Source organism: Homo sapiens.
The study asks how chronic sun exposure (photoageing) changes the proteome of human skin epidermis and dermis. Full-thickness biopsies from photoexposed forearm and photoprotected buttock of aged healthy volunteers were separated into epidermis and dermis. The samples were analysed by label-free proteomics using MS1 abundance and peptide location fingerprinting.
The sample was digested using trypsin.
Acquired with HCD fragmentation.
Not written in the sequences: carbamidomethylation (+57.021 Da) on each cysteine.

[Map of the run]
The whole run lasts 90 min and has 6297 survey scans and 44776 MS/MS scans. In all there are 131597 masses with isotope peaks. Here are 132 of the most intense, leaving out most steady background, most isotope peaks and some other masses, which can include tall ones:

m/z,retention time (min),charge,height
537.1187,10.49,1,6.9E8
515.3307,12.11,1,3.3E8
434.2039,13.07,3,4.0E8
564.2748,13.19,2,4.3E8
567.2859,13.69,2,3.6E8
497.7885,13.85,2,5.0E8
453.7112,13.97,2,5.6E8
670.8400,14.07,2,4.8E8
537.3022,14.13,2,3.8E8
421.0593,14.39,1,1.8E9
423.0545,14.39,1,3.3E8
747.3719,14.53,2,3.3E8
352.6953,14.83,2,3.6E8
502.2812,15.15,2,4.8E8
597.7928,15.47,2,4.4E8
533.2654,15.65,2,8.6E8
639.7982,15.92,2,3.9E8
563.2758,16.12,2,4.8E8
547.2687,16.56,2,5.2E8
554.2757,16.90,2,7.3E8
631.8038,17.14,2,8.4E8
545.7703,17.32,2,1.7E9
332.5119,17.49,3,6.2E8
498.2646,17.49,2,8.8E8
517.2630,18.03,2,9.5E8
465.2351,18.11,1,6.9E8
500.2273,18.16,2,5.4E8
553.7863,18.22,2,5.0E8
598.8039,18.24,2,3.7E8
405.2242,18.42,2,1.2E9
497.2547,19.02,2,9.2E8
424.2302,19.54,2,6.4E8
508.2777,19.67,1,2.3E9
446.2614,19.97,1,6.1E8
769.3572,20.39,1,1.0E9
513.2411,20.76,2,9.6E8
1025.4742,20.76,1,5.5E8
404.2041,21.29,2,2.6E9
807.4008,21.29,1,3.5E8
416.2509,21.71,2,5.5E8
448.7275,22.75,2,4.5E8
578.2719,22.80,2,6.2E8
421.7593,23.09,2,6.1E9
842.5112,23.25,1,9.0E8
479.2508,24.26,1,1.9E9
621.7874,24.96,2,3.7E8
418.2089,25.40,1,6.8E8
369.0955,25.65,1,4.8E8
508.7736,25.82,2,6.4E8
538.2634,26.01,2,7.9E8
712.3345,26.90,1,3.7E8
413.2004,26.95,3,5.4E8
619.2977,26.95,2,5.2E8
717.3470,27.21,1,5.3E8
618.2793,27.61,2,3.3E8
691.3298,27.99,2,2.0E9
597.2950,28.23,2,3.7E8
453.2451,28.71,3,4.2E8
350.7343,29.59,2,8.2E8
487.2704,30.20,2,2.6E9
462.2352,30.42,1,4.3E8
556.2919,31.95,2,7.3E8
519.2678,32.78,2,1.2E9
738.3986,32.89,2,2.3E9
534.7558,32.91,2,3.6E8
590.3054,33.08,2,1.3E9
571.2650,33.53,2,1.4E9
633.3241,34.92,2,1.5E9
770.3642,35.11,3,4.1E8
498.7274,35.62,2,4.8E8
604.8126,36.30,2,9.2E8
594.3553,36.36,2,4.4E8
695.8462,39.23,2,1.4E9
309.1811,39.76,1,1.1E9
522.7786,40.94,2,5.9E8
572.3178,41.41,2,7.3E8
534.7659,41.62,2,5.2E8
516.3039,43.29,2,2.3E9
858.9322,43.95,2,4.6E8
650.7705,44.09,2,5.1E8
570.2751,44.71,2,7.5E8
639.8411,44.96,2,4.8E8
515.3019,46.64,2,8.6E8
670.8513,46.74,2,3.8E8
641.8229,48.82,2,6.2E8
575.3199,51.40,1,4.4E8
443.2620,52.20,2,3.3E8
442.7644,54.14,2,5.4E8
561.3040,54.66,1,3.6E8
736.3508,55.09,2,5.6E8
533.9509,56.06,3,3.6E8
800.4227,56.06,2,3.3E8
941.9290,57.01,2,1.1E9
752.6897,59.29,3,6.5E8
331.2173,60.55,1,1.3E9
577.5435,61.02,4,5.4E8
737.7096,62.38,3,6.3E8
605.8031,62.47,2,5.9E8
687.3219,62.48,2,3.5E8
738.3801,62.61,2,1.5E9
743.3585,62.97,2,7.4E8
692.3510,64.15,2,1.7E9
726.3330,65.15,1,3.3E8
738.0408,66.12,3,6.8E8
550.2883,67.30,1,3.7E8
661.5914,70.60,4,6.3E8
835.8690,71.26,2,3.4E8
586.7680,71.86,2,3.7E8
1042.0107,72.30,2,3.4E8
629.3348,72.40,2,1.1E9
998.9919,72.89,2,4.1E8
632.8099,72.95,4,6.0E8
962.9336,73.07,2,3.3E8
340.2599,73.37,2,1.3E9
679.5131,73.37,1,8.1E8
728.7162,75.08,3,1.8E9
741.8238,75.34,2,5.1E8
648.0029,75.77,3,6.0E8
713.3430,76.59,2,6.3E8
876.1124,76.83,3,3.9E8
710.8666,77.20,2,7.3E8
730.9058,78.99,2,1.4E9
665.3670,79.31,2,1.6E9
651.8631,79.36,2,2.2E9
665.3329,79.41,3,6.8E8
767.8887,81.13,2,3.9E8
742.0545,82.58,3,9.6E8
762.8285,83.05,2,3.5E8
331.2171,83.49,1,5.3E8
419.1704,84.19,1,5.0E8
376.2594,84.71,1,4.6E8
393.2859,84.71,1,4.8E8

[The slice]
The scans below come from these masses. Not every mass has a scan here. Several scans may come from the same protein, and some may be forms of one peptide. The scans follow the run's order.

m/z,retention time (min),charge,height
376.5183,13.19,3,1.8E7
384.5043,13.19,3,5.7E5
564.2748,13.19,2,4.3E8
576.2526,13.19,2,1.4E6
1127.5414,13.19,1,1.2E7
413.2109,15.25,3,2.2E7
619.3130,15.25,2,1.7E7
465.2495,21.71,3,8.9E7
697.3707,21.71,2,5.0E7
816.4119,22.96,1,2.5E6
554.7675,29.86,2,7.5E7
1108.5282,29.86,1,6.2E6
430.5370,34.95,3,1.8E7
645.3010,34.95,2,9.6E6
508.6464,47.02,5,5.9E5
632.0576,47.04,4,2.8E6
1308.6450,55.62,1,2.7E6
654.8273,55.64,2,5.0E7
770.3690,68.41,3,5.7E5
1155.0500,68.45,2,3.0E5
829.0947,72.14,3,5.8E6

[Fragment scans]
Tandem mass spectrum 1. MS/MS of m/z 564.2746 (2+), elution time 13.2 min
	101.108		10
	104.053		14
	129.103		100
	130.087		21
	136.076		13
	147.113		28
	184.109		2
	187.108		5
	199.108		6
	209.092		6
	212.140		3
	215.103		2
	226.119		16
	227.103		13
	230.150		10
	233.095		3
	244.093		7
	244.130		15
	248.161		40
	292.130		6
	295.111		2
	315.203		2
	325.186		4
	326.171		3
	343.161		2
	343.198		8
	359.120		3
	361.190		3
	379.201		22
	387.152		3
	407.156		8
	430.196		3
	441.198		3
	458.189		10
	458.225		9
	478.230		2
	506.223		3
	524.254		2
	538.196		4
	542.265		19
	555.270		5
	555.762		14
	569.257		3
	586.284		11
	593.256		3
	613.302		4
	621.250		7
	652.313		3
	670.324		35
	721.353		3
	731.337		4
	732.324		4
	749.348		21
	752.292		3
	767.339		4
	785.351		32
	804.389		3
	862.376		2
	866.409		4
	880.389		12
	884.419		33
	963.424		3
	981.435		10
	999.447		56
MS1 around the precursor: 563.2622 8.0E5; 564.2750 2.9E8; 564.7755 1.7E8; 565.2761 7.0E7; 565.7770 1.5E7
Fragment assignments: 147.113 y(1), 248.161 y(2), 379.201 y(3), 542.265 y(4), 613.302 y(5), 670.324 y(6), 785.351 y(7), 884.419 y(8), 999.447 y(9), 244.130 b(2), 343.198 b(3), 458.225 b(4), 586.284 b(6), 749.348 b(7), 880.389 b(8), 981.435 b(9), 129.103 y(1)-H2O, 130.087 y(1)-NH3, 230.150 y(2)-H2O, 361.190 y(3)-H2O, 524.254 y(4)-H2O, 652.313 y(6)-H2O, 767.339 y(7)-H2O, 866.409 y(8)-H2O, 226.119 b(2)-H2O, 227.103 b(2)-NH3, 325.186 b(3)-H2O, 326.171 b(3)-NH3, 441.198 b(4)-NH3, 569.257 b(6)-NH3, 731.337 b(7)-H2O, 732.324 b(7)-NH3, 862.376 b(8)-H2O, 963.424 b(9)-H2O, 101.108 a(1), 315.203 a(3), 721.353 a(7), 555.270 p-H2O++, 555.762 p-NH3++, 187.108 int(DV-CO), 215.103 int(DV), 233.095 int(MT), 244.093 int(DGA), 292.130 int(GAY), 295.111 int(YM), 343.161 int(VDGA), 387.152 int(DVDG), 407.156 int(DGAY), 104.053 imm M, 136.076 imm Y
Peptide: KDVDGAYMTK [very high]

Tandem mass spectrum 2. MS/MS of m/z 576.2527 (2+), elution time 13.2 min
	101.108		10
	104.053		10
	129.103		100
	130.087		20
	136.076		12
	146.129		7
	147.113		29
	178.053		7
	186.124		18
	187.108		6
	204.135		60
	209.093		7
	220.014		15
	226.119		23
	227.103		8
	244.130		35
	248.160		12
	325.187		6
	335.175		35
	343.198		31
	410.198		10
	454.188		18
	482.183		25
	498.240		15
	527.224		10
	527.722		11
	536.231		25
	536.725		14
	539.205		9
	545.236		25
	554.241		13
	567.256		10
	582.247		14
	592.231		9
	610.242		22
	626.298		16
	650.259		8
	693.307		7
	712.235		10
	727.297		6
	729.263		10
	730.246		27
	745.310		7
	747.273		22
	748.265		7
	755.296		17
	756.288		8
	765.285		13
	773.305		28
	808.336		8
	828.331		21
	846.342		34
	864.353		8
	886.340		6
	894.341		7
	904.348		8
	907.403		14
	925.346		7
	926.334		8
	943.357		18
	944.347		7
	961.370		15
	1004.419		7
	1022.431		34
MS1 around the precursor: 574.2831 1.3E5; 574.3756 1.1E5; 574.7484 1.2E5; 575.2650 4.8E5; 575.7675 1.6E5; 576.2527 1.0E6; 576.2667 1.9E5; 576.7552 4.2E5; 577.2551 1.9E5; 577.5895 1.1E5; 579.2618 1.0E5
Compared with scan 1, this peptide measures about 23.96 Da heavier. The peaks in common include scan 1's b(2), b(3), y(1) and y(2). Moved by the same mass: scan 1's b(4) to 482.183, b(6) to 610.242, b(7) to 773.305, b(8) to 904.348.
Fragment assignments: 147.113 y(1), 248.160 y(2), 244.130 b(2), 343.198 b(3), 482.183 b(4), 539.205 b(5), 610.242 b(6), 773.305 b(7), 904.348 b(8), 129.103 y(1)-H2O, 130.087 y(1)-NH3, 226.119 b(2)-H2O, 227.103 b(2)-NH3, 325.187 b(3)-H2O, 592.231 b(6)-H2O, 755.296 b(7)-H2O, 886.340 b(8)-H2O, 101.108 a(1), 454.188 a(4), 582.247 a(6), 745.310 a(7), 104.053 imm M, 136.076 imm Y
Peptide: KDVDGAYMTK with an aluminium ion in place of three protons (+23.958 Da) (unlocalised) [high]

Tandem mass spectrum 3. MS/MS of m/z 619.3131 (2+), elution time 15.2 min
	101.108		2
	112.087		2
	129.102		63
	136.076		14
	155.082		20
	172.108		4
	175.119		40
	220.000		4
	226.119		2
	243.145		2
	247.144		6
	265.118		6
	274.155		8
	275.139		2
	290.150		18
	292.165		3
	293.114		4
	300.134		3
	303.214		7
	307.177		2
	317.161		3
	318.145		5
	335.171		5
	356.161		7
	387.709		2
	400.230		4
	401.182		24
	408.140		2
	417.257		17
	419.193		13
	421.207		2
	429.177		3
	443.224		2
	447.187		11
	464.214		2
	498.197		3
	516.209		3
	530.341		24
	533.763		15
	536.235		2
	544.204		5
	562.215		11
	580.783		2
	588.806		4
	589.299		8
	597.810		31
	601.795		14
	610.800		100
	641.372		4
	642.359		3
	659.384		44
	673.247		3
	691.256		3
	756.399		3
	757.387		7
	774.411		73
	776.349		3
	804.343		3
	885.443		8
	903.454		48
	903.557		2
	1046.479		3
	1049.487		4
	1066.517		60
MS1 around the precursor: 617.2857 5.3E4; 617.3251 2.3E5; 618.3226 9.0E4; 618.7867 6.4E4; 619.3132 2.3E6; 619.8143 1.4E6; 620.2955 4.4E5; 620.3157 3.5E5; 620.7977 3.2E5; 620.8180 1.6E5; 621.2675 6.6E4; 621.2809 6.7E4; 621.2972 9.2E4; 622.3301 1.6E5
Fragment assignments: 175.119 y(1), 303.214 y(2), 417.257 y(3), 530.341 y(4), 659.384 y(5), 774.411 y(6), 387.709 y(6)++, 903.454 y(7), 1066.517 y(8), 533.763 y(8)++, 172.108 b(1), 335.171 b(2), 464.214 b(3), 400.230 y(3)-NH3, 641.372 y(5)-H2O, 642.359 y(5)-NH3, 756.399 y(6)-H2O, 757.387 y(6)-NH3, 885.443 y(7)-H2O, 443.224 y(7)-H2O++, 1049.487 y(8)-NH3, 317.161 b(2)-H2O, 318.145 b(2)-NH3, 447.187 b(3)-NH3, 562.215 b(4)-NH3, 691.256 b(5)-NH3, 804.343 b(6)-NH3, 1046.479 b(8)-NH3, 307.177 a(2), 610.800 p-NH3++, 243.145 int(NK), 265.118 int(YE-CO), 293.114 int(YE), 408.140 int(YED), 101.108 imm K, 112.087 imm R-NH3, 136.076 imm Y
Peptide: [Carbamyl]-KYEDEINKR [high]

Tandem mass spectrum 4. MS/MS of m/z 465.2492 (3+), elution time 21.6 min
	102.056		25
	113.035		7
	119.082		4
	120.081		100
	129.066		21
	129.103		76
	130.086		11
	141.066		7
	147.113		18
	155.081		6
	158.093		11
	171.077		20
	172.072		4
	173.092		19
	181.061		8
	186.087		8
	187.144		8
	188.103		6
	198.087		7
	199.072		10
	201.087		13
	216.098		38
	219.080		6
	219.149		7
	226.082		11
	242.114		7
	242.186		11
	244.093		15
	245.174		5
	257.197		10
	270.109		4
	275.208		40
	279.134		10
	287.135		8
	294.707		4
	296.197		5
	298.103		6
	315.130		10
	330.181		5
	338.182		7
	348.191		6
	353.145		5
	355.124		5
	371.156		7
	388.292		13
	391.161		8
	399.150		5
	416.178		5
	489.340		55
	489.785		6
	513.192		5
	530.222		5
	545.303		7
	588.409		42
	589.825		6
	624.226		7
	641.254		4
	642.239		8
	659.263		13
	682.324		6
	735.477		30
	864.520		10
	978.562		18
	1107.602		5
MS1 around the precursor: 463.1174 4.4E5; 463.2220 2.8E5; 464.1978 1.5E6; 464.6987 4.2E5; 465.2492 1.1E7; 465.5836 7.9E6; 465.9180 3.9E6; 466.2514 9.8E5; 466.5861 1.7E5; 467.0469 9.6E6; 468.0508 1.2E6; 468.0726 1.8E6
Fragment assignments: 147.113 y(1), 275.208 y(2), 388.292 y(3), 489.340 y(4), 245.174 y(4)++, 588.409 y(5), 294.707 y(5)++, 735.477 y(6), 864.520 y(7), 978.562 y(8), 489.785 y(8)++, 1107.602 y(9), 589.825 y(10)++, 216.098 b(2), 287.135 b(3), 416.178 b(4), 530.222 b(5), 659.263 b(6), 129.103 y(1)-H2O, 130.086 y(1)-NH3, 257.197 y(2)-H2O, 545.303 y(9)-H2O++, 198.087 b(2)-H2O, 199.072 b(2)-NH3, 270.109 b(3)-NH3, 399.150 b(4)-NH3, 513.192 b(5)-NH3, 641.254 b(6)-H2O, 642.239 b(6)-NH3, 188.103 a(2), 158.093 int(NA-CO), 173.092 int(AE-CO), 186.087 int(NA), 201.087 int(AE), 226.082 int(EN-H2O), 242.186 int(IK), 244.093 int(EN), 315.130 int(NAE), 330.181 int(FVT-H2O), 348.191 int(FVT), 391.161 int(NEF), 102.056 imm E, 120.081 imm F
Peptide: TNAENEFVTIKK [very high]

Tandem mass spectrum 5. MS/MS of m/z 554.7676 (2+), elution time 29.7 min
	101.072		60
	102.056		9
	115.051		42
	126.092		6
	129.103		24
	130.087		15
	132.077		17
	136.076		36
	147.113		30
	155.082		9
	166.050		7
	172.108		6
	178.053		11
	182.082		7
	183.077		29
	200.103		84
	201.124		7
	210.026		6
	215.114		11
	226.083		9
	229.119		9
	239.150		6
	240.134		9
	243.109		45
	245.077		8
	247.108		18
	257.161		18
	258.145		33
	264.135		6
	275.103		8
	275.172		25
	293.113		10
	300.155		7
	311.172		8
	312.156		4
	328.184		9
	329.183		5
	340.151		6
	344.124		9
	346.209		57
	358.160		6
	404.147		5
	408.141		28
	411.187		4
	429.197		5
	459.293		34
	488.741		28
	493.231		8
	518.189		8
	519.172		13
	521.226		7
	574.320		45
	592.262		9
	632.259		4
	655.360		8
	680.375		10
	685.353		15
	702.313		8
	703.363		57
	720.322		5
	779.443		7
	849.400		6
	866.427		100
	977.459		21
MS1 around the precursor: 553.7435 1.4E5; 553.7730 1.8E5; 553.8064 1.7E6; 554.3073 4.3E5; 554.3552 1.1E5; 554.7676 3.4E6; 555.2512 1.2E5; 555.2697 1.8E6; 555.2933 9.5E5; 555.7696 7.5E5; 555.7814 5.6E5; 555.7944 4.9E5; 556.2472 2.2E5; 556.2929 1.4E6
Fragment assignments: 147.113 y(1), 275.172 y(2), 346.209 y(3), 459.293 y(4), 574.320 y(5), 703.363 y(6), 866.427 y(7), 115.051 b(1), 243.109 b(2), 129.103 y(1)-H2O, 130.087 y(1)-NH3, 257.161 y(2)-H2O, 258.145 y(2)-NH3, 329.183 y(3)-NH3, 685.353 y(6)-H2O, 849.400 y(7)-NH3, 977.459 y(8)-NH3, 488.741 y(8)-H2O++, 226.083 b(2)-NH3, 518.189 b(4)-NH3, 215.114 a(2), 172.108 int(AQ-CO), 200.103 int(AQ), 201.124 int(DI-CO), 229.119 int(DI), 245.077 int(ED), 275.103 int(YE-H2O), 293.113 int(YE), 300.155 int(DIA), 340.151 int(EDI-H2O), 358.160 int(EDI), 408.141 int(YED), 429.197 int(EDIA), 521.226 int(YEDI), 101.072 imm Q, 102.056 imm E, 136.076 imm Y
Peptide: [Carbamyl]-AQYEDIAQK [high]

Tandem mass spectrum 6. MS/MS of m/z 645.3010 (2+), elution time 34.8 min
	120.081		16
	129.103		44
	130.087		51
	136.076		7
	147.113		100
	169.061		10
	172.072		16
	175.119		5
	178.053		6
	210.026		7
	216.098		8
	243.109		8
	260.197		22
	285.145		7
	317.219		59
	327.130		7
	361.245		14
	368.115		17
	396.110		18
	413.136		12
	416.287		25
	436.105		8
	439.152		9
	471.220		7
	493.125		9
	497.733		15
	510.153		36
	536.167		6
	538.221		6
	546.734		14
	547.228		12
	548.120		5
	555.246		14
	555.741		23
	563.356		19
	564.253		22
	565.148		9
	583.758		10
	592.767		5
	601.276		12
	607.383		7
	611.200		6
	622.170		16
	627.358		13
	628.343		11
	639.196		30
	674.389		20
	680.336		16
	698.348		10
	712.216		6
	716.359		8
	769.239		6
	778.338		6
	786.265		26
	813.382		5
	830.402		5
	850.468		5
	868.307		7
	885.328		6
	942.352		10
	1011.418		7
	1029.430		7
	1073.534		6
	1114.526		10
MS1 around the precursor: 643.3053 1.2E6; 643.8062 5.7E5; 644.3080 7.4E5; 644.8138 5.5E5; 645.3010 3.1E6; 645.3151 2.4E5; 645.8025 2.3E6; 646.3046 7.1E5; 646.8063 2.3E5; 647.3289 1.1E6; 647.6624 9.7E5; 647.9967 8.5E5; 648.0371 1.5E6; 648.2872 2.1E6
Fragment assignments: 147.113 y(1), 260.197 y(2), 361.245 y(3), 607.383 y(5), 850.468 y(7), 216.098 b(2), 129.103 y(1)-H2O, 130.087 y(1)-NH3, 536.167 b(5)-H2O, 120.081 imm F
Peptide: TNAENEFVTIK and an aluminium ion in place of three protons (+23.958 Da), position not fixed by the fragments [high]

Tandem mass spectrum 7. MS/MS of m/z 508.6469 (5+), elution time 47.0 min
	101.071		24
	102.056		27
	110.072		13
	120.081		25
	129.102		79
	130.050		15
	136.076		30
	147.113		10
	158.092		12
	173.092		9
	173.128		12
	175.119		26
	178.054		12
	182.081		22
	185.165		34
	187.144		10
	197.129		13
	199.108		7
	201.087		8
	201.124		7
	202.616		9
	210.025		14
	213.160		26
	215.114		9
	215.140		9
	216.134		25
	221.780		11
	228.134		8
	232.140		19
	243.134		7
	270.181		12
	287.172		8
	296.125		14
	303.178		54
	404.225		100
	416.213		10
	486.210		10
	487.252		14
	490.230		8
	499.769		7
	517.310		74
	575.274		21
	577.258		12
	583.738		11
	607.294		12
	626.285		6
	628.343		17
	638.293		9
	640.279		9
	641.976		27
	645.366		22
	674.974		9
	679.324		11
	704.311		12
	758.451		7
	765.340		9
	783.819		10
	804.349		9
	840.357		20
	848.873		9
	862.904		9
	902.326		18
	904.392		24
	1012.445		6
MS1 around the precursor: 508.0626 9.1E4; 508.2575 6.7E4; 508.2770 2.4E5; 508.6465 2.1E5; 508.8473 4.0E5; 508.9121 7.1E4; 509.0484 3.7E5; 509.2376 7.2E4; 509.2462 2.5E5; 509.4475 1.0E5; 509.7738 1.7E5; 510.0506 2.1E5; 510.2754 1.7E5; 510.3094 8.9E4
Fragment assignments: nothing assigned
Peptide: no reliable match

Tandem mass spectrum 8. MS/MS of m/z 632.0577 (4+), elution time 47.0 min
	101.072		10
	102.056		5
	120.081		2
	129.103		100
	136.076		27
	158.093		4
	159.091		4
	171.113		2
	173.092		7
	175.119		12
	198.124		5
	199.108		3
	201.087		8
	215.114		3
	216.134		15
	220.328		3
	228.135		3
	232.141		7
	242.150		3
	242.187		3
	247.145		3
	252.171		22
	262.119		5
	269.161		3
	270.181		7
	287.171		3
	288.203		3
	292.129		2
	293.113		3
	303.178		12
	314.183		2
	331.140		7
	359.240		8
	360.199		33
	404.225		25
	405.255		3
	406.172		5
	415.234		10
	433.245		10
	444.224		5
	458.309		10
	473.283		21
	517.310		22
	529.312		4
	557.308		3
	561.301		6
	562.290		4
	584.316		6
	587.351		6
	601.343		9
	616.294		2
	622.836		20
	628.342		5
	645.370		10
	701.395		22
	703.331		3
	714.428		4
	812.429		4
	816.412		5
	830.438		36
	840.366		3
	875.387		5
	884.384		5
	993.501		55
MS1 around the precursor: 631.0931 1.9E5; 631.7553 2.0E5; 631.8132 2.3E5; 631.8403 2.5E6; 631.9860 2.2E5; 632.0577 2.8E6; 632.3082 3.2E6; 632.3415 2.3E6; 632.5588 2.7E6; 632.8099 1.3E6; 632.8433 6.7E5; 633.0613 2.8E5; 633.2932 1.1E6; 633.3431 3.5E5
Fragment assignments: nothing assigned
Peptide: no reliable match

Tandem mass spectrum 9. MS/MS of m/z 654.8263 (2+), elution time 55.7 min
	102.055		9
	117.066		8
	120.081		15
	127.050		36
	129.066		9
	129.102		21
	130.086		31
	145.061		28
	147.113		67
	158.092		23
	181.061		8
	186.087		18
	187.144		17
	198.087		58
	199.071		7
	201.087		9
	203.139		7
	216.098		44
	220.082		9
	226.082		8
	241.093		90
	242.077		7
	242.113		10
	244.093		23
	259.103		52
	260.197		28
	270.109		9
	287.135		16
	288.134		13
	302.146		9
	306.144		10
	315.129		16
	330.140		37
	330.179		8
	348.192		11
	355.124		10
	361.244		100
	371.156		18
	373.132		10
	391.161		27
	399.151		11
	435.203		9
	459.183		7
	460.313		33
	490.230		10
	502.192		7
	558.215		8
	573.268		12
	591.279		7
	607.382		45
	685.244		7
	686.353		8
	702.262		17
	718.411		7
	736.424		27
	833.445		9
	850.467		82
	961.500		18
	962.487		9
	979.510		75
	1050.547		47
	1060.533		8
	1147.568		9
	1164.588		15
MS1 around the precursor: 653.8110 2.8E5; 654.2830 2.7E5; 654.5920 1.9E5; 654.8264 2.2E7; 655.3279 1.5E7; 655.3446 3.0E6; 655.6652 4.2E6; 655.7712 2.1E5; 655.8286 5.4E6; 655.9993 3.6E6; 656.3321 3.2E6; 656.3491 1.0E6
Compared with scan 6, this peptide measures about 19.05 Da heavier. Shared peaks include that scan's y(1), y(2), y(3), y(5) and y(7).
Fragment assignments: 147.113 y(1), 260.197 y(2), 361.244 y(3), 460.313 y(4), 607.382 y(5), 736.424 y(6), 850.467 y(7), 979.510 y(8), 1050.547 y(9), 1164.588 y(10), 145.061 b(1), 259.103 b(2), 330.140 b(3), 459.183 b(4), 702.262 b(6), 129.102 y(1)-H2O, 130.086 y(1)-NH3, 718.411 y(6)-H2O, 833.445 y(7)-NH3, 961.500 y(8)-H2O, 962.487 y(8)-NH3, 1147.568 y(10)-NH3, 241.093 b(2)-H2O, 242.077 b(2)-NH3, 685.244 b(6)-NH3, 117.066 a(1), 302.146 a(3), 158.092 int(NA-CO), 186.087 int(NA), 201.087 int(AE), 216.098 int(EN-CO), 226.082 int(EN-H2O), 244.093 int(EN), 315.129 int(NAE), 330.179 int(FVT-H2O), 348.192 int(FVT), 391.161 int(NEF), 490.230 int(NEFV), 102.055 imm E, 120.081 imm F
Peptide: [Carbamyl]-TNAENEFVTIK [high]

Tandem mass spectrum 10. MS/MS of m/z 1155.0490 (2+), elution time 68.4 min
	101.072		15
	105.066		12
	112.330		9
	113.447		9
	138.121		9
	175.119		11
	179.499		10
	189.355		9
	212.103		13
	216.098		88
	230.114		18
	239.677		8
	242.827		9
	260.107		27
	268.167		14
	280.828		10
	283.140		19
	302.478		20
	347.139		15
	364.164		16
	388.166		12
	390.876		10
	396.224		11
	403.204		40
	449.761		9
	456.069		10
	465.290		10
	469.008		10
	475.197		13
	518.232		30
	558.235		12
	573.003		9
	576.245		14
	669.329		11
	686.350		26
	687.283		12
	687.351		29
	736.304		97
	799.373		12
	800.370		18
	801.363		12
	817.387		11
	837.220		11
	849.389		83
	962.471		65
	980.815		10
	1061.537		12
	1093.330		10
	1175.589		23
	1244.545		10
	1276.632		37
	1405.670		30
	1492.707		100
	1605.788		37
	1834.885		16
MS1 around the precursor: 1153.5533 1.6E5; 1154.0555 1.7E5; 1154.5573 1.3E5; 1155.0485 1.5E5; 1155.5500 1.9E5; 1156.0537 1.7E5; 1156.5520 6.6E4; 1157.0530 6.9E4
Fragment assignments: 175.119 y(1), 403.204 y(3), 518.232 y(4), 736.304 y(6), 849.389 y(7), 962.471 y(8), 1061.537 y(9), 1175.589 y(10), 1276.632 y(11), 1405.670 y(12), 1492.707 y(13), 1605.788 y(14), 1834.885 y(16), 216.098 b(2), 347.139 b(3), 475.197 b(4), 576.245 b(5), 817.387 b(7), 558.235 b(5)-H2O, 687.283 b(6)-NH3, 799.373 b(7)-H2O, 212.103 int(QT-H2O), 230.114 int(QT), 260.107 int(QM), 388.166 int(QMQ), 101.072 imm Q
Peptide: SQMQTQISETNVILSMDNNR [very high]

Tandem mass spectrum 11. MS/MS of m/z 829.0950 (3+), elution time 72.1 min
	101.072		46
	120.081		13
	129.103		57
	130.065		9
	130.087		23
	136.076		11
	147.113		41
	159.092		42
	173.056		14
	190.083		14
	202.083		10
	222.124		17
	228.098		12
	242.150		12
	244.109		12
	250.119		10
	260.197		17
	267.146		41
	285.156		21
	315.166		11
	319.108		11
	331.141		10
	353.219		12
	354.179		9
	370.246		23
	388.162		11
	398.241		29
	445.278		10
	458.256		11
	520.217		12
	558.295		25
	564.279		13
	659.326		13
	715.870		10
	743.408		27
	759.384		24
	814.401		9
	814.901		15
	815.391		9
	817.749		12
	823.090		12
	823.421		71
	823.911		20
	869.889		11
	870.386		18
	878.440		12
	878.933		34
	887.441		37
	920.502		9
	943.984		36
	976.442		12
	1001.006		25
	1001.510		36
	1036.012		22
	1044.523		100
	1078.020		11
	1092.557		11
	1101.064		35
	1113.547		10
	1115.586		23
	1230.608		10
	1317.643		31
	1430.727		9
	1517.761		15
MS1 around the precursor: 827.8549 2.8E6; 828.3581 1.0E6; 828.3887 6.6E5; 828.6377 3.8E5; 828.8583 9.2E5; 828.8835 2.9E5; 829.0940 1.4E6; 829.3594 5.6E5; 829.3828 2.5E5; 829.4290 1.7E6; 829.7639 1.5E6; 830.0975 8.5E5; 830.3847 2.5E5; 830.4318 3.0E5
Fragment assignments: 147.113 y(1), 260.197 y(2), 445.278 y(4), 458.256 y(8)++, 1115.586 y(10), 558.295 y(10)++, 1230.608 y(11), 1317.643 y(12), 659.326 y(12)++, 1430.727 y(13), 715.870 y(13)++, 1517.761 y(14), 759.384 y(14)++, 887.441 y(16)++, 943.984 y(17)++, 1001.006 y(18)++, 1101.064 y(20)++, 285.156 b(2), 398.241 b(3), 1078.020 b(19)++, 1113.547 b(20)++, 130.087 y(1)-NH3, 814.401 y(15)-H2O++, 814.901 y(15)-NH3++, 878.440 y(16)-H2O++, 878.933 y(16)-NH3++, 1036.012 y(19)-NH3++, 1092.557 y(20)-NH3++, 267.146 b(2)-H2O, 129.103 a(1), 370.246 a(3), 823.090 p-H2O+++, 202.083 int(SN), 242.150 int(QI), 315.166 int(ISN), 101.072 imm Q, 1001.510 y(18)++ iso1
Peptide: K[Formyl]QISNLQQSISDAEQRGENALK [moderate]; alternatively [Formyl]-KQISNLQQSISDAEQRGENALK [very low]
These differ only in where the modification sits.

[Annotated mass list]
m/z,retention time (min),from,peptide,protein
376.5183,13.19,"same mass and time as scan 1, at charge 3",KDVDGAYMTK,KRT1 (or a close relative)
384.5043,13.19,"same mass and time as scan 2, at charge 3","KDVDGAYMTK and an aluminium ion in place of three protons (+23.958 Da), position not fixed by the fragments",KRT1 (or a close relative)
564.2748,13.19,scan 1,KDVDGAYMTK,KRT1 (or a close relative)
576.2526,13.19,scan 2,KDVDGAYMTK with an aluminium ion in place of three protons (+23.958 Da); the site is not settled,KRT1 (or a close relative)
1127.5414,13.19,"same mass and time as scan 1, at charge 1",KDVDGAYMTK,KRT1 (or a close relative)
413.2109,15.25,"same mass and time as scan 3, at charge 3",[Carbamyl]-KYEDEINKR,KRT1 (or a close relative)
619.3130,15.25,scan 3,[Carbamyl]-KYEDEINKR,KRT1 (or a close relative)
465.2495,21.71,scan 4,TNAENEFVTIKK,KRT1 (or a close relative)
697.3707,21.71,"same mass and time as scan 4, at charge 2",TNAENEFVTIKK,KRT1 (or a close relative)
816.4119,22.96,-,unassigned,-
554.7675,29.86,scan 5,[Carbamyl]-AQYEDIAQK,KRT1 (or a close relative)
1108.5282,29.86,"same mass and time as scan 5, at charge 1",[Carbamyl]-AQYEDIAQK,KRT1 (or a close relative)
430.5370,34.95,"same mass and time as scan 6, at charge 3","TNAENEFVTIK, carrying an aluminium ion in place of three protons (+23.958 Da) at an undetermined site",KRT1 (or a close relative)
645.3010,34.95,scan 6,"TNAENEFVTIK, carrying an aluminium ion in place of three protons (+23.958 Da) at an undetermined site",KRT1 (or a close relative)
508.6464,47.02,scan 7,unassigned,-
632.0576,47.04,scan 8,unassigned,-
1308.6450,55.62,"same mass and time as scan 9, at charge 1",[Carbamyl]-TNAENEFVTIK,KRT1 (or a close relative)
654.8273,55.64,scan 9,[Carbamyl]-TNAENEFVTIK,KRT1 (or a close relative)
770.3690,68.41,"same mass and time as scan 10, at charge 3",SQMQTQISETNVILSMDNNR,KRT1 (or a close relative)
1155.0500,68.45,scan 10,SQMQTQISETNVILSMDNNR,KRT1 (or a close relative)
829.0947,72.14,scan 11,K[Formyl]QISNLQQSISDAEQRGENALK (site uncertain),KRT1 (or a close relative)

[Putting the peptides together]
- Scans 1, 2, 3, 4, 5, 6, 9, 10 and 11: 7 peptides of Keratin, type II cytoskeletal 1 (KRT1, P04264). These scans cover residues 269-298, 324-343, 356-364 and 417-438 of its 644 residues. 1 of the peptides could also come from a close relative.